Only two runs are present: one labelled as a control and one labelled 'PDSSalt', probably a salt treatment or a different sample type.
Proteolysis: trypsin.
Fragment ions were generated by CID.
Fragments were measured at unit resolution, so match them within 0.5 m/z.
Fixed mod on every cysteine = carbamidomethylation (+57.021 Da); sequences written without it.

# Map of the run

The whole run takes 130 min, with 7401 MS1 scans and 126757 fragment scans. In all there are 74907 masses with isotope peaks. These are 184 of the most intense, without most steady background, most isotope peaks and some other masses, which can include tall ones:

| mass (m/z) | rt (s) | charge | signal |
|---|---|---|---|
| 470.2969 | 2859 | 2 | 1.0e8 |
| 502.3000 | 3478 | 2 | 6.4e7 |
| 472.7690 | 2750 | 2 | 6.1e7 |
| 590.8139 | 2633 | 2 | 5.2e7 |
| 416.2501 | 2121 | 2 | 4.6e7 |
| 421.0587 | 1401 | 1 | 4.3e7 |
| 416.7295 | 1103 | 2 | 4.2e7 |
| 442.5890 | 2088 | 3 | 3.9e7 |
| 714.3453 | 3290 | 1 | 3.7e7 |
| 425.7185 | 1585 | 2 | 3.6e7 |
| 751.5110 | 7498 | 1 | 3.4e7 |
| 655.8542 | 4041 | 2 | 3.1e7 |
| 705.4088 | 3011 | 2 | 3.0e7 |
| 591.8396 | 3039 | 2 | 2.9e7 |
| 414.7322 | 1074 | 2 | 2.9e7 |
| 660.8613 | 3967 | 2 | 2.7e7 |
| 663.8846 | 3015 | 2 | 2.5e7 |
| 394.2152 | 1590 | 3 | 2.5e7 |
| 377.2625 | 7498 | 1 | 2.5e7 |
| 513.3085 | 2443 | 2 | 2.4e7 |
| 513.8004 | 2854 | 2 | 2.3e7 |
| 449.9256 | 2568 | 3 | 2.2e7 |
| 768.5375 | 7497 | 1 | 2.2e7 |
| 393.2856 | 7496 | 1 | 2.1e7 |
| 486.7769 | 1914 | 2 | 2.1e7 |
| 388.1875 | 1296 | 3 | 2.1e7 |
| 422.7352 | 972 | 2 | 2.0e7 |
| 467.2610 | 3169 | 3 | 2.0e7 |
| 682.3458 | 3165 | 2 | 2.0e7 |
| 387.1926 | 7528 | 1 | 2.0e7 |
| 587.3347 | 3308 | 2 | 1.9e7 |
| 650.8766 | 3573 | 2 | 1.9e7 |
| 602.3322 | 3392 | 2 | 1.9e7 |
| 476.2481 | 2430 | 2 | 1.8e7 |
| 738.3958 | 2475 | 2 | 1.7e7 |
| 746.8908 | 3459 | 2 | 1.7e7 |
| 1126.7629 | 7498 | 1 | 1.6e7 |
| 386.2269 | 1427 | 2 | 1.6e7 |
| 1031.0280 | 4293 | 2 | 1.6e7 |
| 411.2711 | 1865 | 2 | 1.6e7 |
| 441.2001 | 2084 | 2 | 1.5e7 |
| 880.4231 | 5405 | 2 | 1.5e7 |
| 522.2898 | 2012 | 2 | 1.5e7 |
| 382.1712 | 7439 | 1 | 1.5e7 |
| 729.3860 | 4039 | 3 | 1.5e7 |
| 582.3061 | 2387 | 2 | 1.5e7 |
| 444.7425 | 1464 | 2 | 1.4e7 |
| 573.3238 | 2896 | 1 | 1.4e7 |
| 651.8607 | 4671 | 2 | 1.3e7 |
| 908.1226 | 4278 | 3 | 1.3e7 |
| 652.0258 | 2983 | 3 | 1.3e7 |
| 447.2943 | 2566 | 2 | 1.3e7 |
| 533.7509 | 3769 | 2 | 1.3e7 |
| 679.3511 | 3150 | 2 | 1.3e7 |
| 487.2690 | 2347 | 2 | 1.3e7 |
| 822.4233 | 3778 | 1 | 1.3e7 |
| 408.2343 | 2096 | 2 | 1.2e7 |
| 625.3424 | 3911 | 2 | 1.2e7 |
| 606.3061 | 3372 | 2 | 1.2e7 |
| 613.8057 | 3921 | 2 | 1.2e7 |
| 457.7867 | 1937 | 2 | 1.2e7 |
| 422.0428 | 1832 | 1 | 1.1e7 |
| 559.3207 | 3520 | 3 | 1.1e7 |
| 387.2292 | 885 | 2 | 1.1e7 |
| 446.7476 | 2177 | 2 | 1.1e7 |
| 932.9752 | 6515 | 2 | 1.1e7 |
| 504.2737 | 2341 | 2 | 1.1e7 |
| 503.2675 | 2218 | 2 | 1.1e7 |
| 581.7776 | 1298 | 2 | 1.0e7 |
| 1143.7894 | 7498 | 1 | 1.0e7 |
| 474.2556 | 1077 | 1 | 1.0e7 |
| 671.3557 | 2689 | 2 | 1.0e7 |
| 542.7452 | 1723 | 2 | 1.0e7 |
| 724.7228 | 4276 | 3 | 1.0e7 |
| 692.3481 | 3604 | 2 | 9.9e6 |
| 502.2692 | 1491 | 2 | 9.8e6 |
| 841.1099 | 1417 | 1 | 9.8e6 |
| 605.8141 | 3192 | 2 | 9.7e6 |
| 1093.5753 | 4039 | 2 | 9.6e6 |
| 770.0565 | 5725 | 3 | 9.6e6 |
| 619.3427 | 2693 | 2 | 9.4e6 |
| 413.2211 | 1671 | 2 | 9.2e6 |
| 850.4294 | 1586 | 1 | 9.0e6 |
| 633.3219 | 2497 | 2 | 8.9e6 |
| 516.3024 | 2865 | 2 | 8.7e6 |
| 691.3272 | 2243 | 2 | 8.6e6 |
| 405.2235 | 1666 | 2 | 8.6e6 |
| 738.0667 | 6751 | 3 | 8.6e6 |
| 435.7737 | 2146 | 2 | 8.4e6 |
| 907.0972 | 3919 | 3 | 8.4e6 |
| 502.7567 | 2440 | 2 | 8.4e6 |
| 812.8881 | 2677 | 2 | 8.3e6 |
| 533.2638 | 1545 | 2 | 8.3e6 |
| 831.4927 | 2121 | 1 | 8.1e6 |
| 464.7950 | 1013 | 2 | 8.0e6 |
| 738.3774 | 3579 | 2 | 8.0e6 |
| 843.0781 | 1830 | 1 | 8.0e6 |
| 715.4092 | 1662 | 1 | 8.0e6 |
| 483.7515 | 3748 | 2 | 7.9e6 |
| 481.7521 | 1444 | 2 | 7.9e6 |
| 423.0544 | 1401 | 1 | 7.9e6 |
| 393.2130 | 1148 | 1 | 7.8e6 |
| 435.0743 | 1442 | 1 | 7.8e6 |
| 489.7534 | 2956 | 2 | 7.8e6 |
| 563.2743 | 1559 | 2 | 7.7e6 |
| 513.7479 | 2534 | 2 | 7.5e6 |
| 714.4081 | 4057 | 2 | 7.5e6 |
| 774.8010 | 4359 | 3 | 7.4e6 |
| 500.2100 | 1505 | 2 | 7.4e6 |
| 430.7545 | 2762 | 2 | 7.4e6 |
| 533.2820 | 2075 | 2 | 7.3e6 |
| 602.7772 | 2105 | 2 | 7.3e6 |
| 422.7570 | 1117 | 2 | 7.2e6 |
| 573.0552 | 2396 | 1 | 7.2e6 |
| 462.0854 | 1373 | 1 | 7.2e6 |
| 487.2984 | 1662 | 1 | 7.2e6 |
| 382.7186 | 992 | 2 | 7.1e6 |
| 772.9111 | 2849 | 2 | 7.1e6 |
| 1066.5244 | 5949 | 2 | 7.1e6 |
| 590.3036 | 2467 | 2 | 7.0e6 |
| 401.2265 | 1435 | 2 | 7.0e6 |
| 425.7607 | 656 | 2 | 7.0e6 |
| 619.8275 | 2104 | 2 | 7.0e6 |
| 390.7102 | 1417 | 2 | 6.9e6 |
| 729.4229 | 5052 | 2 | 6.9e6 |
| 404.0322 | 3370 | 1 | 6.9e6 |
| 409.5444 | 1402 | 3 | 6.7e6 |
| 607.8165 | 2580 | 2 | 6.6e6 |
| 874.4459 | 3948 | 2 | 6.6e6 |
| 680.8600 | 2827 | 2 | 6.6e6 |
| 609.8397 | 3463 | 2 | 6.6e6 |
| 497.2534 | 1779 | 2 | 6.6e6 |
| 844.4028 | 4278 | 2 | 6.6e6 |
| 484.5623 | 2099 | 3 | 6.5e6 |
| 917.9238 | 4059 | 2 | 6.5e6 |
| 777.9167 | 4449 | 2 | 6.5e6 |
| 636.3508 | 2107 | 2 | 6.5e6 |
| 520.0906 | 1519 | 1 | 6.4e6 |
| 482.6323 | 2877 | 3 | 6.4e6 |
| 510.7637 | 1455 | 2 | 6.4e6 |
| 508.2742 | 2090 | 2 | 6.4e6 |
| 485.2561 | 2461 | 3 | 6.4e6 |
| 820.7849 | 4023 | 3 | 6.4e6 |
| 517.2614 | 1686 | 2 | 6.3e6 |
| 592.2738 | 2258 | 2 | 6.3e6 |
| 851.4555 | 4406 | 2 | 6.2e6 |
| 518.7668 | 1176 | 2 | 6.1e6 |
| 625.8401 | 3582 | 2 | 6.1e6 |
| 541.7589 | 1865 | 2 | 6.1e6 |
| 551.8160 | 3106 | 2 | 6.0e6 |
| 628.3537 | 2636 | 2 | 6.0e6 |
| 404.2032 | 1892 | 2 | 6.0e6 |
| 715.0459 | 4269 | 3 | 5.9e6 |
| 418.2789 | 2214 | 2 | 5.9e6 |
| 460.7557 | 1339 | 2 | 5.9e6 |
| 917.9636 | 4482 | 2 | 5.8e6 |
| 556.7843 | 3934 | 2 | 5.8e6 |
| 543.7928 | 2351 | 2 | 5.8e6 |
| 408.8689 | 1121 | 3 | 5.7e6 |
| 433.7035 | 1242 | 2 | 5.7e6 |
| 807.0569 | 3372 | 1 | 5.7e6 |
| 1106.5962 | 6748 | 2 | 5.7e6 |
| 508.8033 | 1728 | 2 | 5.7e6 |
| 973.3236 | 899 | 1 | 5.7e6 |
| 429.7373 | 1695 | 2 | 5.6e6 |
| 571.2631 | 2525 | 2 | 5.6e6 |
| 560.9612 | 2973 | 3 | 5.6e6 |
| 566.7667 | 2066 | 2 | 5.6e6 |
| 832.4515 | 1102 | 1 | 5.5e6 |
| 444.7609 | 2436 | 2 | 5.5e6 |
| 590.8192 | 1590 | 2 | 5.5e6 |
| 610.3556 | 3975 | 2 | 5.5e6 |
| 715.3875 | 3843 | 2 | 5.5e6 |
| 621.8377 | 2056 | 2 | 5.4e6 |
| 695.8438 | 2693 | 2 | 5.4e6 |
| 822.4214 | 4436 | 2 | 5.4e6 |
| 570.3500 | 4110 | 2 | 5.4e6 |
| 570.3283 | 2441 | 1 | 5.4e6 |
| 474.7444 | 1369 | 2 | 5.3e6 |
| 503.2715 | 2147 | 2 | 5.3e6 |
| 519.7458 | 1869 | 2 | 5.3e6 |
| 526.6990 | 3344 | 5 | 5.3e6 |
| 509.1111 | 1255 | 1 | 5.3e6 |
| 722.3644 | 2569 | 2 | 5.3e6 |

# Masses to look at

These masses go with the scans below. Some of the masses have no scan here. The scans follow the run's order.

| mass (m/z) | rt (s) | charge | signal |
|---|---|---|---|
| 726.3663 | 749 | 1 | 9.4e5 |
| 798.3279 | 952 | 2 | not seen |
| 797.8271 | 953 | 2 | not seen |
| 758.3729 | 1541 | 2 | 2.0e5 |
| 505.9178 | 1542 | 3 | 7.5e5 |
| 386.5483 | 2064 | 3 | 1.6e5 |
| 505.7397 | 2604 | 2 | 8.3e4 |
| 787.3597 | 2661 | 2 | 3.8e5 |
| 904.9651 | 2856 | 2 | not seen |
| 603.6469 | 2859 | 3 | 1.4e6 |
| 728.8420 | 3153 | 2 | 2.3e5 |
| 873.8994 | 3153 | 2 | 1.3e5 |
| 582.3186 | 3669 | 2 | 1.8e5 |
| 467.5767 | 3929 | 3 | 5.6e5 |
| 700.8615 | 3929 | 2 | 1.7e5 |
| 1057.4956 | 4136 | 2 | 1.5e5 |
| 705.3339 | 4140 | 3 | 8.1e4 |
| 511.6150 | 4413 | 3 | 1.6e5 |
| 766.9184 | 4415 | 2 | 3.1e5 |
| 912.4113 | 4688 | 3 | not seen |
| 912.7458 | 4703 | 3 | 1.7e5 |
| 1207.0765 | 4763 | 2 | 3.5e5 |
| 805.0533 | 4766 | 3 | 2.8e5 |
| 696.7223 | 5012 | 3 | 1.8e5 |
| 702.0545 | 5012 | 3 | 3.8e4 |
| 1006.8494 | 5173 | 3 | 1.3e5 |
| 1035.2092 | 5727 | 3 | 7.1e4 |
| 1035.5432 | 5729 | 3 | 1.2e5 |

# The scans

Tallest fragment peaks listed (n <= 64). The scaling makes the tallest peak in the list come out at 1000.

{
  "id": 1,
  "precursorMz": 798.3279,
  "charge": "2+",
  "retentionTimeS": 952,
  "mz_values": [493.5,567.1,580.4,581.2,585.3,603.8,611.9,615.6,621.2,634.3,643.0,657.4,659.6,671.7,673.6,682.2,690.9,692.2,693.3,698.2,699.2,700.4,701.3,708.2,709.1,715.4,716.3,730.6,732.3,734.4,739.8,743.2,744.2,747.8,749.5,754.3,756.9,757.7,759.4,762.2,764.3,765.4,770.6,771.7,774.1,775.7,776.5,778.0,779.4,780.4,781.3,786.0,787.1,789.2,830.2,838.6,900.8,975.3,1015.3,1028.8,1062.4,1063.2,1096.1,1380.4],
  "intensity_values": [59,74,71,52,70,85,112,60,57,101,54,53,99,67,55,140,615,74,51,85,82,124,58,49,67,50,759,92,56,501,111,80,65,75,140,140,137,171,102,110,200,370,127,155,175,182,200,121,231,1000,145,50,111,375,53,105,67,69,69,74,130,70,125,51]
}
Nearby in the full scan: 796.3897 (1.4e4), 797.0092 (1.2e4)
Matched peaks:
580.4  y(5)
611.9  y(10)^2
690.9  y(12)^2
692.2  y(6)-NH3
709.1  y(6)
789.2  precursor-H2O^2
975.3  y(8)
1015.3  b(9)
1062.4  y(9)
1063.2  y(9) 13C
1380.4  y(12)
Candidate peptides:
- TISACSHEESEGCK with an M+1 precursor [99%]

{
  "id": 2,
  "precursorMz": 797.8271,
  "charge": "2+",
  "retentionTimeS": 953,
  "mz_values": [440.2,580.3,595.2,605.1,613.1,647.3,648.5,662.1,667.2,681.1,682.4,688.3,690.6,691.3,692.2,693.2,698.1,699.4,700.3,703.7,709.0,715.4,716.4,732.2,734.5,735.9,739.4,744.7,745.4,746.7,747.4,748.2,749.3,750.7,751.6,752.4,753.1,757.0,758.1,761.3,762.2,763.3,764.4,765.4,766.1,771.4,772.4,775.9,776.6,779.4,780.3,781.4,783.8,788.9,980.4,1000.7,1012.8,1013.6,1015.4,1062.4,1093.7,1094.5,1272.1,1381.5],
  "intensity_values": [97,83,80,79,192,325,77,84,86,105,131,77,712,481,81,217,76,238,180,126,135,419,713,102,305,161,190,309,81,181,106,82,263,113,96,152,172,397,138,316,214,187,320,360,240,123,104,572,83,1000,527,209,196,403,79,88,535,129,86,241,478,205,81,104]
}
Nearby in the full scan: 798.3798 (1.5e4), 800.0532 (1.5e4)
Matched peaks:
580.3  y(5)
647.3  y(11)^2
690.6  y(12)^2
739.4  b(7)-H2O
747.4  y(13)^2
788.9  precursor-H2O^2
1015.4  b(9)
1062.4  y(9)
Candidate peptides:
- TISACSHEESEGCK [99%]

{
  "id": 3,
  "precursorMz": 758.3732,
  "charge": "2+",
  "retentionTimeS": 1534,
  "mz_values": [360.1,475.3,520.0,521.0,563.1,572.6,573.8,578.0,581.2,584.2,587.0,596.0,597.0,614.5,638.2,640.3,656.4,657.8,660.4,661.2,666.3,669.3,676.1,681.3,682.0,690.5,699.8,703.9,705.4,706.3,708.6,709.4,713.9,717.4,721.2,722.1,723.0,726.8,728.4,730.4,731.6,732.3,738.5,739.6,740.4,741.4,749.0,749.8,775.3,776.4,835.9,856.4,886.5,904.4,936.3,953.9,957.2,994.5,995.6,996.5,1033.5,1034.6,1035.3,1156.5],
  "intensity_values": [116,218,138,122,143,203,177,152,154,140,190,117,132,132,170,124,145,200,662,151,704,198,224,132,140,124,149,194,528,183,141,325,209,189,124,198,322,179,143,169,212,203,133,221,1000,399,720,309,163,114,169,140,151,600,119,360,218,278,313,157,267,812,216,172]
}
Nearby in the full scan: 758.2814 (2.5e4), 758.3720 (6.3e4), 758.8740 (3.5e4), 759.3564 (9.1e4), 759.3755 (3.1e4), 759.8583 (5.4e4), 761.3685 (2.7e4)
Matched peaks:
360.1  y(3)
475.3  y(4)
660.4  y(6)
661.2  y(6) 13C
666.3  y(12)^2
723.0  y(13)^2
775.3  y(7)
856.4  b(8)
904.4  y(8)
1033.5  y(9)
1156.5  b(11)
Candidate peptides:
- ALGLQEEDGKDANR [99%]

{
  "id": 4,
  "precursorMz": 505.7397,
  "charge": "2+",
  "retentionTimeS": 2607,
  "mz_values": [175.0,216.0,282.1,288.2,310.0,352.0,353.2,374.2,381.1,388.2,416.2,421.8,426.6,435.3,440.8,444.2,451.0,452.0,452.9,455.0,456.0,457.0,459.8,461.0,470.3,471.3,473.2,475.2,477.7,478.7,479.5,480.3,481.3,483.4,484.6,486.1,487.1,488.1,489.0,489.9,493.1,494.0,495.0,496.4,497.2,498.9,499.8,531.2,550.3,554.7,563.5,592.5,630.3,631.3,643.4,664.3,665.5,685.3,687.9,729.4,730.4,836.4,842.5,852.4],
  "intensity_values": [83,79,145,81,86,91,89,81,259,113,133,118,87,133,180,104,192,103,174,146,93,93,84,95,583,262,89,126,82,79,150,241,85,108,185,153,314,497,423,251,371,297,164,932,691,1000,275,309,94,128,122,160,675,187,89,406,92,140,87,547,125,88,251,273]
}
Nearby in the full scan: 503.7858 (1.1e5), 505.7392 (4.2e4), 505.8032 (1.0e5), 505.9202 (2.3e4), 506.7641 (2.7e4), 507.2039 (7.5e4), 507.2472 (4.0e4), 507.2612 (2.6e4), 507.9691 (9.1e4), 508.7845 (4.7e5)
Matched peaks:
175.0  y(1)
216.0  b(3)
288.2  y(2)
435.3  y(3)
444.2  b(5)-NH3
461.0  b(5)
496.4  precursor-H2O^2
550.3  y(4)
664.3  y(5)
665.5  y(5) 13C
836.4  b(8)
852.4  y(7)
Candidate peptides:
- TGGMNDFLR [99%]

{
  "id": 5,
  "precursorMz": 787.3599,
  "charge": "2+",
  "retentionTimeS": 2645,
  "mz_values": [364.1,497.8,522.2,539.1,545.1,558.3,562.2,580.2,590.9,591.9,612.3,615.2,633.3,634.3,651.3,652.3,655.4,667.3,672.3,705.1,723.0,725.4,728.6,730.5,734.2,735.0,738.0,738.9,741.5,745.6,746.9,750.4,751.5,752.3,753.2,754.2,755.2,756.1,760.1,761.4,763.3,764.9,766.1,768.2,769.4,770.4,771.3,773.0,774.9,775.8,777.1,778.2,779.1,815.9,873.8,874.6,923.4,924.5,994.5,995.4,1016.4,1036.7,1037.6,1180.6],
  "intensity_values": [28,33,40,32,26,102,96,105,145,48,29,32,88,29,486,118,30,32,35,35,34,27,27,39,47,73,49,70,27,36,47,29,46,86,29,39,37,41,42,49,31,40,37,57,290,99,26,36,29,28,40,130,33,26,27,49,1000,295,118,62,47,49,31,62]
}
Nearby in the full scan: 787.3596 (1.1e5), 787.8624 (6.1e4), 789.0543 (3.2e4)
Matched peaks:
364.1  b(3)
558.3  y(6)
562.2  b(5)-H2O
580.2  b(5)
633.3  b(6)-H2O
634.3  b(6)-H2O 13C
651.3  b(6)
652.3  b(6) 13C
672.3  y(7)
778.2  precursor-H2O^2
923.4  y(10)
924.5  y(10) 13C
994.5  y(11)
995.4  y(11) 13C
1016.4  b(10)
Candidate peptides:
- (ac)-SSFSEAPPGNPDAGAK [90%]

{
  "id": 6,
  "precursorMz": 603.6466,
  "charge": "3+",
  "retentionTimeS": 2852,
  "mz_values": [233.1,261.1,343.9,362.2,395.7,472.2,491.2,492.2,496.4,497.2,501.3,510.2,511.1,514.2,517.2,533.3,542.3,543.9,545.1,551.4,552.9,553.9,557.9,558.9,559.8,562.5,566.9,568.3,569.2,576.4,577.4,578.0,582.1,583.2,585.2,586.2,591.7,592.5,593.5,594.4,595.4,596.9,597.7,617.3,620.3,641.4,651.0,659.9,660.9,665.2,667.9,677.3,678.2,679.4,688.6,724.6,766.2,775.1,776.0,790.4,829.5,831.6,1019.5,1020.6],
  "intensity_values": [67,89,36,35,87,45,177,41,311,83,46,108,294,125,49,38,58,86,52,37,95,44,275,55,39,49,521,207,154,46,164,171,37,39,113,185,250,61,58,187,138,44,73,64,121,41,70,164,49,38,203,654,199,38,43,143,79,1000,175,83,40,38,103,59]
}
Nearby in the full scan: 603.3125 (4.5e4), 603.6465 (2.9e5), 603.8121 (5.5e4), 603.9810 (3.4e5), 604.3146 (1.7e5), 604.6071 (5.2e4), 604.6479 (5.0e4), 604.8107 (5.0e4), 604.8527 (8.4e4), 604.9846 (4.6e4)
Matched peaks:
233.1  a(2)
261.1  b(2)
362.2  b(3)
395.7  y(8)^2
491.2  y(5)
492.2  y(5) 13C
510.2  b(9)^2
557.9  b(10)-H2O^2
566.9  b(10)^2
576.4  b(5)
617.3  y(12)^2
620.3  y(6)
659.9  b(12)^2
667.9  y(13)^2
677.3  y(7)
678.2  y(7) 13C
688.6  b(13)^2
724.6  y(14)^2
775.1  y(15)^2
790.4  y(8)
1019.5  b(9)
1020.6  b(9) 13C
Candidate peptides:
- FLTLTDKEALGEGDTAK [99%]

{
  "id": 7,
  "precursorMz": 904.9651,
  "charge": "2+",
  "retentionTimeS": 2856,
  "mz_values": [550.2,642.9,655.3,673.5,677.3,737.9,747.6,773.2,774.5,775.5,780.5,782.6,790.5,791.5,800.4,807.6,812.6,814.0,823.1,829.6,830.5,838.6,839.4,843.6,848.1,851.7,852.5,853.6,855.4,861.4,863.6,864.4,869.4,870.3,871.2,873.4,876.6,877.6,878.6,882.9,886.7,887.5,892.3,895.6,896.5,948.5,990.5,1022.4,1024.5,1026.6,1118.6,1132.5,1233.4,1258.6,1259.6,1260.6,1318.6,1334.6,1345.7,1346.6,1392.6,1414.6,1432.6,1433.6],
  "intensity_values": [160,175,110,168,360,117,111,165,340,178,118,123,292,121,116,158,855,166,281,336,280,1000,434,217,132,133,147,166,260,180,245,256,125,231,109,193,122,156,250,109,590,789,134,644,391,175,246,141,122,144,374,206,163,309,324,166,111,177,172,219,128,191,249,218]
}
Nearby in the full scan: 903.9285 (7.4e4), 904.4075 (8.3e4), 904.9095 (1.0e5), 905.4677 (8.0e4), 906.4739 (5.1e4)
Matched peaks:
673.5  b(6)-H2O
677.3  y(7)
790.5  y(8)
861.4  y(9)
895.6  precursor-H2O^2
948.5  b(8)
990.5  y(10)
1118.6  y(11)
1132.5  b(10)
1233.4  y(12)
1318.6  b(12)
1334.6  y(13)
Candidate peptides:
- FLTLTDKEALGEGDTAK [99%]

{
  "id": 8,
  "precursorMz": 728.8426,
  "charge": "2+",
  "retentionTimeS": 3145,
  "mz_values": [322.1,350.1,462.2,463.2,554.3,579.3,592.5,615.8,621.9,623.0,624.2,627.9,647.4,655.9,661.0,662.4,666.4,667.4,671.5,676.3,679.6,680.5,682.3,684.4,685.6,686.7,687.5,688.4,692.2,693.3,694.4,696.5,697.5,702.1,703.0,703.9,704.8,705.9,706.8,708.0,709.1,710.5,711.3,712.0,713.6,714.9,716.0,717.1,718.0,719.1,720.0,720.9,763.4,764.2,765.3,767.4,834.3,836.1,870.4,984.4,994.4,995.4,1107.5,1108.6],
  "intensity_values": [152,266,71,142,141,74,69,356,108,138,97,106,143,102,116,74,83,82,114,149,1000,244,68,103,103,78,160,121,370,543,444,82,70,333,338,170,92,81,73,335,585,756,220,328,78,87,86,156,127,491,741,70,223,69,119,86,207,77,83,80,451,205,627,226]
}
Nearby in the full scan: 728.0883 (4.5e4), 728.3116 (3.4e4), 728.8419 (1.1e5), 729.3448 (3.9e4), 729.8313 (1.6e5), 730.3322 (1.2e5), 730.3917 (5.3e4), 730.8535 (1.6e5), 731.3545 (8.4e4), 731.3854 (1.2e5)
Matched peaks:
322.1  a(2)
350.1  b(2)
462.2  y(4)
463.2  b(3)
554.3  y(10)^2
647.4  y(11)^2
666.4  a(5)
676.3  b(5)-H2O
692.2  y(6)
720.0  precursor-H2O^2
763.4  y(7)
764.2  y(7) 13C
765.3  b(6)
834.3  y(8)
994.4  y(9)
1107.5  y(10)
1108.6  y(10) 13C
Candidate peptides:
- YWLCAATEESVK [99%]

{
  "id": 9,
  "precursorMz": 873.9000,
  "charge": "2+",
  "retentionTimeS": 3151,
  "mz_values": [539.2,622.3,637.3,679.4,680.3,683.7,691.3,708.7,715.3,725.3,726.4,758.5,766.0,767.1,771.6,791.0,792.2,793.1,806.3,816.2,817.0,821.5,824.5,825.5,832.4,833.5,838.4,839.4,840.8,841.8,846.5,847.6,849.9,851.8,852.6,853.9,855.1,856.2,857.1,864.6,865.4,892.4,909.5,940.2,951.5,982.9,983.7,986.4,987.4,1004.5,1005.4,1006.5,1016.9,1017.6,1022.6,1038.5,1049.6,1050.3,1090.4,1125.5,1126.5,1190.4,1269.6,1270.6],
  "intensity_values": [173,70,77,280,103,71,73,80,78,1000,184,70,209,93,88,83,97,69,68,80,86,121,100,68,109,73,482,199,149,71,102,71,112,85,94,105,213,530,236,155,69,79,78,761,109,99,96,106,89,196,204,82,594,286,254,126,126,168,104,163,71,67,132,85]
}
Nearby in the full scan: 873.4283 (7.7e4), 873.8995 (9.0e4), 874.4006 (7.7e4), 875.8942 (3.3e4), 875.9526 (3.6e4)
Matched peaks:
539.2  y(5)
622.3  b(6)
691.3  b(7)-H2O
725.3  y(7)
726.4  y(7) 13C
766.0  y(15)^2
838.4  y(8)
839.4  y(8) 13C
892.4  b(9)-NH3
909.5  b(9)
951.5  y(9)
1004.5  b(10)-H2O
1005.4  b(10)-NH3
1006.5  b(10)-NH3 13C
1022.6  b(10)
1038.5  y(10)
1125.5  y(11)
1126.5  y(11) 13C
1190.4  b(12)-H2O
1269.6  y(13)
1270.6  y(13) 13C
Candidate peptides:
- TDNFGSSSLIGEGSYGR [99%]

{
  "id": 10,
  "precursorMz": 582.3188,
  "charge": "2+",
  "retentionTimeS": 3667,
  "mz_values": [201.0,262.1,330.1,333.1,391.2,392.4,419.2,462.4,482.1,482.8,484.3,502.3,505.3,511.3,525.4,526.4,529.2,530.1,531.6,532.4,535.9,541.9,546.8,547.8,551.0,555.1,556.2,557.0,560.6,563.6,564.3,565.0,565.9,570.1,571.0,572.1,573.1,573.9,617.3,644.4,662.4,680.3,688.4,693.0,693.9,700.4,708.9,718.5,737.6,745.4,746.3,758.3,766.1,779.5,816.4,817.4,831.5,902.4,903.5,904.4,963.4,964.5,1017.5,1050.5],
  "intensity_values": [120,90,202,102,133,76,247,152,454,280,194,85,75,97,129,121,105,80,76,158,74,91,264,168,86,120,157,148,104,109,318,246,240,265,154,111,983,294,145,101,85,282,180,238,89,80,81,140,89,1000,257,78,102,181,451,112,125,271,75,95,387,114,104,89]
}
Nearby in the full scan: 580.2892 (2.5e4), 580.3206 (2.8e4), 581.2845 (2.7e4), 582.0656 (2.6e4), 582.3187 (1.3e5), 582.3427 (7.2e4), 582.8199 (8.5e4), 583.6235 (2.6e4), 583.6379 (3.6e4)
Matched peaks:
201.0  b(2)
330.1  b(3)-H2O
391.2  a(4)
419.2  b(4)
482.1  y(9)^2
484.3  y(4)-H2O
502.3  y(4)
529.2  b(6)-H2O
573.1  precursor-H2O^2
617.3  y(5)
662.4  b(7)
688.4  y(6)
745.4  y(7)
746.3  y(7) 13C
758.3  b(8)-NH3
816.4  y(8)
817.4  y(8) 13C
904.4  b(9)
963.4  y(9)
964.5  y(9) 13C
1017.5  b(10)
1050.5  y(10)
Candidate peptides:
- LSFAGADLEIK [99%]

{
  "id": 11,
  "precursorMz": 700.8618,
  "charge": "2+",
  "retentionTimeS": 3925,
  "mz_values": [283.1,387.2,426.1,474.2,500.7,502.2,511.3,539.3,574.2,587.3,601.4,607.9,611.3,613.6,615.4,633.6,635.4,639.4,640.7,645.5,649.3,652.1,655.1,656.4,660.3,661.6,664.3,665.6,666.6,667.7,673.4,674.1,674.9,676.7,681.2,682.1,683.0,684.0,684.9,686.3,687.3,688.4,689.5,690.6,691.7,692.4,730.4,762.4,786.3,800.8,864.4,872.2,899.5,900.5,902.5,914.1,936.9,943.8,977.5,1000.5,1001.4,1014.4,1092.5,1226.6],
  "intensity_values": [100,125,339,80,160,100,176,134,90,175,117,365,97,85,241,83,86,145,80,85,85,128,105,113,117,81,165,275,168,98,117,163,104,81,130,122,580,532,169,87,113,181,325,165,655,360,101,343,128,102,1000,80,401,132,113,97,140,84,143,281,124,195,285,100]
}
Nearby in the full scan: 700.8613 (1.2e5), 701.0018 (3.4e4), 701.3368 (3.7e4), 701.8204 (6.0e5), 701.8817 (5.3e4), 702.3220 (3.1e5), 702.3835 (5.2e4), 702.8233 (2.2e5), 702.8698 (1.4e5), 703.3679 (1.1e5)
Matched peaks:
387.2  y(3)
474.2  a(5)
502.2  b(5) or y(4)
607.9  y(10)^2
615.4  y(5)
639.4  b(6)
665.6  y(11)^2
691.7  precursor-H2O^2
762.4  y(6)
786.3  b(7)
899.5  y(7)
900.5  y(7) 13C
1000.5  y(8)
1001.4  y(8) 13C
1014.4  b(9)
1226.6  b(11)
Candidate peptides:
- ADDVTHFLDVIR [99%]

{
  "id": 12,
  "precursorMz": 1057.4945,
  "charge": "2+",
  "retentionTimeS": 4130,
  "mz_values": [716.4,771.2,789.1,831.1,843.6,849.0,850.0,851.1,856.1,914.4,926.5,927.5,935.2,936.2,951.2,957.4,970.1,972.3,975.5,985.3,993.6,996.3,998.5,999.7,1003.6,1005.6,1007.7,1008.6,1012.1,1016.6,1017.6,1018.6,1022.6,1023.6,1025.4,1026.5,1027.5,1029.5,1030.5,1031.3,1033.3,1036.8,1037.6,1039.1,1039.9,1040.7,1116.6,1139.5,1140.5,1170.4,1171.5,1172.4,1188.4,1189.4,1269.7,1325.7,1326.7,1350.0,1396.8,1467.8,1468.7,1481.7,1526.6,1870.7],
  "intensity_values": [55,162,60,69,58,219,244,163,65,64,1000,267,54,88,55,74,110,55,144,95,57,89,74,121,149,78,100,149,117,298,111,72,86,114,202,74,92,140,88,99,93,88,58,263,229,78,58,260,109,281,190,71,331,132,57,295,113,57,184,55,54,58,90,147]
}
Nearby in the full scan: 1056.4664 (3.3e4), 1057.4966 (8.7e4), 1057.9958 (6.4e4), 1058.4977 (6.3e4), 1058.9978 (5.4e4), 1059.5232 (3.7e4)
Matched peaks:
716.4  y(6)
771.2  b(8)-H2O
789.1  b(8)
926.5  y(8)
927.5  y(8) 13C
957.4  b(9)-H2O
975.5  b(9)
1008.6  y(9)-NH3
1025.4  y(9)
1026.5  y(9) 13C
1139.5  y(10)
1140.5  y(10) 13C
1170.4  b(11)-H2O
1171.5  b(11)-H2O 13C
1188.4  b(11)
1189.4  b(11) 13C
1325.7  y(11)
1326.7  y(11) 13C
1396.8  y(12)
1467.8  y(13)
1468.7  y(13) 13C
1526.6  b(14)
1870.7  b(17)
Candidate peptides:
- ETDDADAAWNVPLQACIPK [99%]

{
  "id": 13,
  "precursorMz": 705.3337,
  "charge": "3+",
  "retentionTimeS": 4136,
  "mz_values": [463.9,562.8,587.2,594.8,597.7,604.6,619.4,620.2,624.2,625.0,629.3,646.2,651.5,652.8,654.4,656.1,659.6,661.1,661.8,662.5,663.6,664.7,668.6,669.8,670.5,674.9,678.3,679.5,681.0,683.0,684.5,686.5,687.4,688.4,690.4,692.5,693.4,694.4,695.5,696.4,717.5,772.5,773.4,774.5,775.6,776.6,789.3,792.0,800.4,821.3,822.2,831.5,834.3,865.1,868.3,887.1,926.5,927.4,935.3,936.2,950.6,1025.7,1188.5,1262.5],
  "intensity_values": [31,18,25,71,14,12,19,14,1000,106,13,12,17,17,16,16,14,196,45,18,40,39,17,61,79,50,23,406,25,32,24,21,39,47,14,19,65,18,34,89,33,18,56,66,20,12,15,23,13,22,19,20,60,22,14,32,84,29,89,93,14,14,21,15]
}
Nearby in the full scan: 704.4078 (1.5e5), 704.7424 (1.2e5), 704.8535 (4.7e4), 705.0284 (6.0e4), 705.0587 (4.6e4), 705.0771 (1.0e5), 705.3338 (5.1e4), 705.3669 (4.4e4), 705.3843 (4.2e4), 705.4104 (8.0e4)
Matched peaks:
463.9  y(8)^2
594.8  b(11)^2
663.6  y(11)^2
792.0  y(14)^2
926.5  y(8)
927.4  y(8) 13C
936.2  b(17)^2
1188.5  b(11)
Candidate peptides:
- ETDDADAAWNVPLQACIPK [60%]

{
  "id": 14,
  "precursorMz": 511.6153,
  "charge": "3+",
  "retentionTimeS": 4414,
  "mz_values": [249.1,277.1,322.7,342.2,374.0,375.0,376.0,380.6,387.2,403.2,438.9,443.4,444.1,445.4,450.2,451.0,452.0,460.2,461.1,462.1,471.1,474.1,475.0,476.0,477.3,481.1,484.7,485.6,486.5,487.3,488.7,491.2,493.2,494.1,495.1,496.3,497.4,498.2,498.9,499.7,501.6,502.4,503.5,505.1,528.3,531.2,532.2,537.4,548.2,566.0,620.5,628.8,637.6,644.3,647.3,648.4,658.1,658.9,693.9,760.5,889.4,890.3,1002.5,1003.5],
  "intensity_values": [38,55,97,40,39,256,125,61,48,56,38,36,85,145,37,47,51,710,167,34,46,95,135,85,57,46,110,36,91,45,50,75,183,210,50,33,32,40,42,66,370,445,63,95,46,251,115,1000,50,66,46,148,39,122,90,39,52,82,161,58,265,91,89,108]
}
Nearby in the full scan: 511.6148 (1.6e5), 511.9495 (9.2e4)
Matched peaks:
249.1  a(2)
277.1  b(2)
322.7  y(7)^2
380.6  b(7)^2
387.2  y(8)^2
403.2  y(4)
444.1  y(9)^2
445.4  b(8)^2
460.2  y(5)
461.1  y(5) 13C
501.6  b(9)^2
528.3  b(10)-H2O^2
531.2  y(6)
532.2  y(6) 13C
537.4  b(10)^2
548.2  b(5)
628.8  y(13)^2
644.3  y(7)
647.3  b(6)
648.4  b(6) 13C
693.9  b(14)^2
760.5  b(7)
889.4  b(8)
890.3  b(8) 13C
1002.5  b(9)
Candidate peptides:
- YLAAEVLELAGNAAK [99%]

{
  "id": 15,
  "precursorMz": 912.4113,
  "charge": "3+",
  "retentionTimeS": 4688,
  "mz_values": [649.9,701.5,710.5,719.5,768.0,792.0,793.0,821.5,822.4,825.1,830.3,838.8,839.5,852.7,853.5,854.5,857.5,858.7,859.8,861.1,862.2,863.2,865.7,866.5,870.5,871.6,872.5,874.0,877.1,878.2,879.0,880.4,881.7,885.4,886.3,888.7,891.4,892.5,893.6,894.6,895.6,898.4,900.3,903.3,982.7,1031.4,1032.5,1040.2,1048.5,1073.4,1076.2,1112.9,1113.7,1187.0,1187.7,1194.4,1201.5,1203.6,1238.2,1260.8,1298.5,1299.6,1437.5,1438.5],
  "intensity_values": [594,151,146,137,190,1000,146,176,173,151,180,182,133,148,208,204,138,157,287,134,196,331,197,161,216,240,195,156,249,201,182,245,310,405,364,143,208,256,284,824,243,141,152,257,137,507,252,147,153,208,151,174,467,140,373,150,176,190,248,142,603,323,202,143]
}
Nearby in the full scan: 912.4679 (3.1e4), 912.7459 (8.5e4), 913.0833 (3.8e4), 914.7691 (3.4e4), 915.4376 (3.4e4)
Matched peaks:
649.9  y(11)^2
719.5  b(12)^2
768.0  b(13)^2
859.8  y(14)^2
881.7  b(16)^2
888.7  y(15)^2
1031.4  y(8)
1032.5  y(8) 13C
1076.2  b(19)^2
1201.5  y(10)
1203.6  b(10)
1238.2  y(21)^2
1298.5  y(11)
1299.6  y(11) 13C
1437.5  b(12)
1438.5  b(12) 13C
Candidate peptides:
- YPSYPQSHGWSFPGIGEFICYDK [99%]

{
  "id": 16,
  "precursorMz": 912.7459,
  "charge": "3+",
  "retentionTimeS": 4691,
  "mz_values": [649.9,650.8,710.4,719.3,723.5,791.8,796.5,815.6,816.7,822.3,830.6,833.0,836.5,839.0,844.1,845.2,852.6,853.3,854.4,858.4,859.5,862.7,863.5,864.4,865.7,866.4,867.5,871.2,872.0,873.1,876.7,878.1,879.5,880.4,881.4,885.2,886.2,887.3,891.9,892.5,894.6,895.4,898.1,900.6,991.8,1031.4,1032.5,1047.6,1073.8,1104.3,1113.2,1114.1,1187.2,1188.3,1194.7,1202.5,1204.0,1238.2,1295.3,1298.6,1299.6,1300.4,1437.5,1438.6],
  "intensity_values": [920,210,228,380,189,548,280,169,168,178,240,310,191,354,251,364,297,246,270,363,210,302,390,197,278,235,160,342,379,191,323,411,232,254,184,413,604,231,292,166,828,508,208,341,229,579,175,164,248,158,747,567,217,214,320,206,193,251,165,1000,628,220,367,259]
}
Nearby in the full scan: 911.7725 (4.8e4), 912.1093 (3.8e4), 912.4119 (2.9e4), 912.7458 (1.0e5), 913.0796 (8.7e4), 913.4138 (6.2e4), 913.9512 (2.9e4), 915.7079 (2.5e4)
Matched peaks:
649.9  y(11)^2
710.4  b(12)-H2O^2 or y(18)^3
719.3  b(12)^2
723.5  y(12)^2
796.5  b(14)^2
845.2  y(6)
853.3  b(15)^2
858.4  y(22)^3
1031.4  y(8)
1032.5  y(8) 13C
1113.2  y(19)^2
1194.7  y(20)^2
1238.2  y(21)^2
1295.3  b(22)^2
1298.6  y(11)
1299.6  y(11) 13C
1437.5  b(12)
1438.6  b(12) 13C
Candidate peptides:
- YPSYPQSHGWSFPGIGEFICYDK with an M+1 precursor [99%]

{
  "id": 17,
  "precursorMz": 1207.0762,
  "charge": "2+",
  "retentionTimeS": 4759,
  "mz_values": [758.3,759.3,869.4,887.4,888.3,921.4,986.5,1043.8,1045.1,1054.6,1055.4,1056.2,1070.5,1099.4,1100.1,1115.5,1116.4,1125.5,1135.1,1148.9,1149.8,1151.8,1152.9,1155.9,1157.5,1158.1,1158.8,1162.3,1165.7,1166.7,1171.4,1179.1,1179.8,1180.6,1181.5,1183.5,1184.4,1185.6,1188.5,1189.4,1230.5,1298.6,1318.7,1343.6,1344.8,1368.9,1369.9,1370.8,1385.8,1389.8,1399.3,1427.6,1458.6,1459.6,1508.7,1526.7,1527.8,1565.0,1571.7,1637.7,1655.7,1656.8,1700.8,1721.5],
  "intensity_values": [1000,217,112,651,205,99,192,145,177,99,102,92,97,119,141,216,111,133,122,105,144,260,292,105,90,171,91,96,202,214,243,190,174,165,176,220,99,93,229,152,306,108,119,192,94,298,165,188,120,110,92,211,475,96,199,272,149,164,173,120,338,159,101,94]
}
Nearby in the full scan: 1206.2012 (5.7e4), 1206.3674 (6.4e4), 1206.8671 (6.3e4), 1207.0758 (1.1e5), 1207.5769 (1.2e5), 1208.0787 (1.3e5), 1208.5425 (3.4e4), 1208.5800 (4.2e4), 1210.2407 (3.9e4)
Matched peaks:
758.3  y(7)
759.3  y(7) 13C
887.4  y(8)
888.3  y(8) 13C
986.5  y(9)
1070.5  b(9)
1115.5  y(10)
1116.4  y(10) 13C
1157.5  y(20)^2
1183.5  b(10)
1184.4  b(10) 13C
1230.5  y(11)
1298.6  b(11)
1343.6  y(12)
1344.8  y(12) 13C
1427.6  b(12)
1458.6  y(13)
1459.6  y(13) 13C
1508.7  b(13)-H2O
1526.7  b(13)
1527.8  b(13) 13C
1571.7  y(14)
1637.7  b(14)-H2O
1655.7  b(14)
1656.8  b(14) 13C
1700.8  y(15)
Candidate peptides:
- VYSSYLELDLDEVEPCLSGPK [99%]

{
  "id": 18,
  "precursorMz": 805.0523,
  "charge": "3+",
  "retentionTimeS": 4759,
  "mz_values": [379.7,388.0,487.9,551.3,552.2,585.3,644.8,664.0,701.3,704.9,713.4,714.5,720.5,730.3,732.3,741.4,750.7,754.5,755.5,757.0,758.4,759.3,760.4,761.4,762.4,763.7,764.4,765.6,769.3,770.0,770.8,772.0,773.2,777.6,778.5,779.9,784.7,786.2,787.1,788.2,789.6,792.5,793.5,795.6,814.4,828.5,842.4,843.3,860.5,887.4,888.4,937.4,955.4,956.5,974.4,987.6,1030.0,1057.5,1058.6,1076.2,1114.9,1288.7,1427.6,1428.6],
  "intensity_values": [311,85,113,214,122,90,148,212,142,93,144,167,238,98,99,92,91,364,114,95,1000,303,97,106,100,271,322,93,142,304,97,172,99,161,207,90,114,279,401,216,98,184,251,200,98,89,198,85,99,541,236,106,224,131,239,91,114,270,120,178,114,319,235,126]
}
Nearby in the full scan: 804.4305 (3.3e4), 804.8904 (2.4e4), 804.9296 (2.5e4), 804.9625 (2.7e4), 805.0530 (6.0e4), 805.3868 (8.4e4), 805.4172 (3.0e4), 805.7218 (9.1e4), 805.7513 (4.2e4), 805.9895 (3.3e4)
The same neutral mass as scan 17, at another charge and at about the same time. Recurring here: that scan's b(12), y(7) and y(8).
Matched peaks:
379.7  y(7)^2
713.4  b(6)
714.5  b(12)^2
730.3  y(13)^2
758.4  y(7)
759.3  y(7) 13C
764.4  b(13)^2
828.5  b(14)^2
842.4  b(7)
843.3  b(7) 13C
887.4  y(8)
888.4  y(8) 13C
937.4  b(8)-H2O
955.4  b(8)
956.5  b(8) 13C
1057.5  b(18)^2
1076.2  y(19)^2
1427.6  b(12)
1428.6  b(12) 13C
Candidate peptides:
- VYSSYLELDLDEVEPCLSGPK [90%]

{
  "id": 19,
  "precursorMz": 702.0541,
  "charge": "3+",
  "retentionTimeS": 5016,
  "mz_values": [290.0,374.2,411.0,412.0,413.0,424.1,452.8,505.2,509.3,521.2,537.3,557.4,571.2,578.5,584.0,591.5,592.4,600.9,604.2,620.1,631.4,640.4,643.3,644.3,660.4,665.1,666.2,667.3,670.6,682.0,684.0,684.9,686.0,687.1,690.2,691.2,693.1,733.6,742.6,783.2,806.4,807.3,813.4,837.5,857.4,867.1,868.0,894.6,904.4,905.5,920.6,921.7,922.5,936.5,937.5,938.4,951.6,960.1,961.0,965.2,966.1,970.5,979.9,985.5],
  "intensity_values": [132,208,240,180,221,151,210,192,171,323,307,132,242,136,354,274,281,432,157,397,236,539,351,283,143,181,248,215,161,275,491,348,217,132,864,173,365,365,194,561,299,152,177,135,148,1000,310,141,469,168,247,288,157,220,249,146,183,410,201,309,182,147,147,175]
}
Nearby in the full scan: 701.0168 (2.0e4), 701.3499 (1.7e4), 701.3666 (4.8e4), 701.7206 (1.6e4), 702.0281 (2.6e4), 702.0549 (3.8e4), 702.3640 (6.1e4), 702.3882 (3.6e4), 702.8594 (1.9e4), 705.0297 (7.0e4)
Matched peaks:
374.2  y(3)
521.2  y(4)
537.3  b(6)-H2O
584.0  b(13)-H2O^2
620.1  y(5)
640.4  b(14)-H2O^2 or a(7)
733.6  b(16)-H2O^2
742.6  b(16)^2
783.2  b(17)-H2O^2
806.4  y(7)
807.3  y(7) 13C
867.1  y(17)^2
960.1  y(19)^2
965.2  b(20)^2
Candidate peptides:
- LASVPSLTGSAISLVSVM(ox)QAR with an M+1 precursor [40%]

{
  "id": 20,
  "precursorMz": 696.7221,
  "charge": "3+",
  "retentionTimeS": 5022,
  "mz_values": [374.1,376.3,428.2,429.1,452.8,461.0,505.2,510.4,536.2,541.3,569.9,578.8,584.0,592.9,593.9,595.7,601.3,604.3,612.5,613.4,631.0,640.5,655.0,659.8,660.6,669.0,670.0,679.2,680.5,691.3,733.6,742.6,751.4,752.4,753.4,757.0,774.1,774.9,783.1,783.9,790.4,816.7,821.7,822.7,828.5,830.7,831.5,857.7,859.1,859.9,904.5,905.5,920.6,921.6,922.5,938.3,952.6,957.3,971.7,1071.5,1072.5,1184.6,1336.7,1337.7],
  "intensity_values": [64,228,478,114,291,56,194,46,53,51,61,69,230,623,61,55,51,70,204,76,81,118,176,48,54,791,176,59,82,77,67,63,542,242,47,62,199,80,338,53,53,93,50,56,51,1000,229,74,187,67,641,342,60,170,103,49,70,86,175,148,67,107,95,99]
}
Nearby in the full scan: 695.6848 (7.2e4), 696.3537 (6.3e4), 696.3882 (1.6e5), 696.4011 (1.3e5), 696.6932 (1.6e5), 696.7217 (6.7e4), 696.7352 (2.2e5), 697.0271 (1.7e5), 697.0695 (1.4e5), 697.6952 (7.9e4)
Matched peaks:
374.1  y(3)
505.2  y(4)
584.0  b(13)-H2O^2
592.9  b(13)^2
604.3  y(5)
640.5  b(14)-H2O^2 or a(7)
691.3  y(6)
742.6  b(16)^2
751.4  b(8)-H2O
752.4  b(8)-H2O 13C
783.1  b(17)-H2O^2
790.4  y(7)
857.7  b(18)^2
859.1  y(17)^2
921.6  b(19)^2
957.3  b(20)^2
1184.6  b(13)
Candidate peptides:
- LASVPSLTGSAISLVSVMQAR with an M+1 precursor [90%]

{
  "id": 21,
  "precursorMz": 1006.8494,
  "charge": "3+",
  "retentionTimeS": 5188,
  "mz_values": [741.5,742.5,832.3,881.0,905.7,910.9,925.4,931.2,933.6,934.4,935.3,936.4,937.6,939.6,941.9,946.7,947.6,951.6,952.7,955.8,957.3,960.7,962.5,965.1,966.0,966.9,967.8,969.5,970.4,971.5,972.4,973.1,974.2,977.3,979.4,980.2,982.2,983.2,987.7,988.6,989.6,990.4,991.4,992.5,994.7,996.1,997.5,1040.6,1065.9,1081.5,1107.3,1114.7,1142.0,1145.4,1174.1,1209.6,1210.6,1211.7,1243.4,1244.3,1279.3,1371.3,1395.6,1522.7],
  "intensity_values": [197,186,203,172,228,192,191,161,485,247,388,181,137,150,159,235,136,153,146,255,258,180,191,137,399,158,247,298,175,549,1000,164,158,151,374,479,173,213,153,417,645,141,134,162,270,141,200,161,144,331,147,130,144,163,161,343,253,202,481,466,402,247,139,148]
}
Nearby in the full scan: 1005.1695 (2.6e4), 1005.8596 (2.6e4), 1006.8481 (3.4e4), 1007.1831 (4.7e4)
Matched peaks:
905.7  b(18)^2
955.8  y(18)^2
969.5  b(20)^2
992.5  y(8)-H2O
1081.5  y(9)
1209.6  y(11)
1210.6  y(11) 13C
1371.3  b(27)-H2O^2
1522.7  b(15)
Candidate peptides:
- VPIPAGQVYAINDALSAEGAAEDYETILK [90%]

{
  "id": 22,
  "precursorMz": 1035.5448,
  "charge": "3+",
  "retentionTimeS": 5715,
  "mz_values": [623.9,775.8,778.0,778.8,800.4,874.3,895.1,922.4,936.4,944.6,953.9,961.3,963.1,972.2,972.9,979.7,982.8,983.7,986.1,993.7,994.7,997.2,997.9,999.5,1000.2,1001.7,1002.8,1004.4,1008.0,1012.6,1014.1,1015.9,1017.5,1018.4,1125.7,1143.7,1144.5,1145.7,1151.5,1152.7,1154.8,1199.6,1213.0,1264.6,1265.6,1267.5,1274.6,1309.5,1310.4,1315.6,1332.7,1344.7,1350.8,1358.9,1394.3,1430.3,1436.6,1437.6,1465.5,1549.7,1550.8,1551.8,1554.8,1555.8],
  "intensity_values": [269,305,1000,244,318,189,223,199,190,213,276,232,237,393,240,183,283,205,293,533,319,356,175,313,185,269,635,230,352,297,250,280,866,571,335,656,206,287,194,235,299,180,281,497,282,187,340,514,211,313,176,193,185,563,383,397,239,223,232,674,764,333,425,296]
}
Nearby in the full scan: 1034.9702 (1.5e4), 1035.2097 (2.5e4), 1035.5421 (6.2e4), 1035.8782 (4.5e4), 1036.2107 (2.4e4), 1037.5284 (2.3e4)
Matched peaks:
775.8  b(15)^2
778.0  y(16)^2
800.4  y(8)
895.1  b(18)^2
972.2  b(20)-H2O^2
1143.7  b(23)-H2O^2 or y(11)
1151.5  b(11)
1152.7  b(23)^2
1264.6  b(12)
1265.6  b(12) 13C
1309.5  b(26)^2
1315.6  y(13)
1358.9  b(27)^2
1394.3  b(28)^2
1436.6  b(14)
1437.6  b(14) 13C
1465.5  b(30)^2
1549.7  b(15)
1550.8  b(15) 13C
1554.8  y(16)
1555.8  y(16) 13C
Candidate peptides:
- IPVINPATEDTIGDIPAATAEDVELAVAAAR with an M+1 precursor [90%]

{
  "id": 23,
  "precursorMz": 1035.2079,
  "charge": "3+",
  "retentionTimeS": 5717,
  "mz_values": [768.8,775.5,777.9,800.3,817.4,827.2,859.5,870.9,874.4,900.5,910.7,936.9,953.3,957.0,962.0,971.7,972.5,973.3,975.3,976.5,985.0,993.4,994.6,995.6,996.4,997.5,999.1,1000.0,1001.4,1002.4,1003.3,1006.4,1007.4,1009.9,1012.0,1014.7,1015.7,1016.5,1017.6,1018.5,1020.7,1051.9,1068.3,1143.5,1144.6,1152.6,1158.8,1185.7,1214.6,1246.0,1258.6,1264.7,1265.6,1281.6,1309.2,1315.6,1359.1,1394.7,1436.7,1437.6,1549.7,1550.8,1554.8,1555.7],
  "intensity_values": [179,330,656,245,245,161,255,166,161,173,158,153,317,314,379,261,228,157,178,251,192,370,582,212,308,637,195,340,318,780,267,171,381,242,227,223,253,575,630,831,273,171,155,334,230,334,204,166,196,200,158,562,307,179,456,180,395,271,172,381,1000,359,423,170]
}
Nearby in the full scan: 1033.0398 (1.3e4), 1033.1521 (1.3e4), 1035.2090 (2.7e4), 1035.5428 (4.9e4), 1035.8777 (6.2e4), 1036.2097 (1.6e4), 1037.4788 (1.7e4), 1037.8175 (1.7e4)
Matched peaks:
775.5  b(15)^2
777.9  y(16)^2
800.3  y(8)
859.5  b(17)^2
1014.7  y(10)
1143.5  y(11)
1144.6  y(11) 13C
1152.6  b(23)^2
1214.6  y(12)
1264.7  b(12)
1265.6  b(12) 13C
1309.2  b(26)^2
1315.6  y(13)
1359.1  b(27)^2
1394.7  b(28)^2
1436.7  b(14)
1549.7  b(15)
1550.8  b(15) 13C
1554.8  y(16)
1555.7  y(16) 13C
Candidate peptides:
- IPVINPATEDTIGDIPAATAEDVELAVAAAR [90%]

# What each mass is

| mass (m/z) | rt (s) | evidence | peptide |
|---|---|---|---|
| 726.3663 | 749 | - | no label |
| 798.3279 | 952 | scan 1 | TISACSHEESEGCK with an M+1 precursor |
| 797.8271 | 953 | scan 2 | TISACSHEESEGCK |
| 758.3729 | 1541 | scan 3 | ALGLQEEDGKDANR |
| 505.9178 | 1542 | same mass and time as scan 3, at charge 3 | ALGLQEEDGKDANR |
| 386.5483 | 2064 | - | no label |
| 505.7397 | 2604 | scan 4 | TGGMNDFLR |
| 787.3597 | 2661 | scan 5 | (ac)-SSFSEAPPGNPDAGAK |
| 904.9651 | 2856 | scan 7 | FLTLTDKEALGEGDTAK |
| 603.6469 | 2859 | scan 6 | FLTLTDKEALGEGDTAK |
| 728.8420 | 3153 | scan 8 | YWLCAATEESVK |
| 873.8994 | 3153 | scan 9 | TDNFGSSSLIGEGSYGR |
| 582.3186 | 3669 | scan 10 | LSFAGADLEIK |
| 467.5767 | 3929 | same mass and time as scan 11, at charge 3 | ADDVTHFLDVIR |
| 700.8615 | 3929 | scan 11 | ADDVTHFLDVIR |
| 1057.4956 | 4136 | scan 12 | ETDDADAAWNVPLQACIPK |
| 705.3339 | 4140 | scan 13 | ETDDADAAWNVPLQACIPK (uncertain) |
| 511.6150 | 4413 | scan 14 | YLAAEVLELAGNAAK |
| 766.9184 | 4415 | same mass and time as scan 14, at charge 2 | YLAAEVLELAGNAAK |
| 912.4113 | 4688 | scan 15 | YPSYPQSHGWSFPGIGEFICYDK |
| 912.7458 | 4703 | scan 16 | YPSYPQSHGWSFPGIGEFICYDK with an M+1 precursor |
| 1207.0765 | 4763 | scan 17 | VYSSYLELDLDEVEPCLSGPK |
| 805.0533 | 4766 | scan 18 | VYSSYLELDLDEVEPCLSGPK |
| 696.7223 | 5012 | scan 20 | LASVPSLTGSAISLVSVMQAR with an M+1 precursor |
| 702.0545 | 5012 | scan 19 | LASVPSLTGSAISLVSVM(ox)QAR with an M+1 precursor (only a guess) |
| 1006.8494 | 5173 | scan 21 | VPIPAGQVYAINDALSAEGAAEDYETILK |
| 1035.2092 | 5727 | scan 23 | IPVINPATEDTIGDIPAATAEDVELAVAAAR |
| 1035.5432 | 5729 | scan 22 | IPVINPATEDTIGDIPAATAEDVELAVAAAR with an M+1 precursor |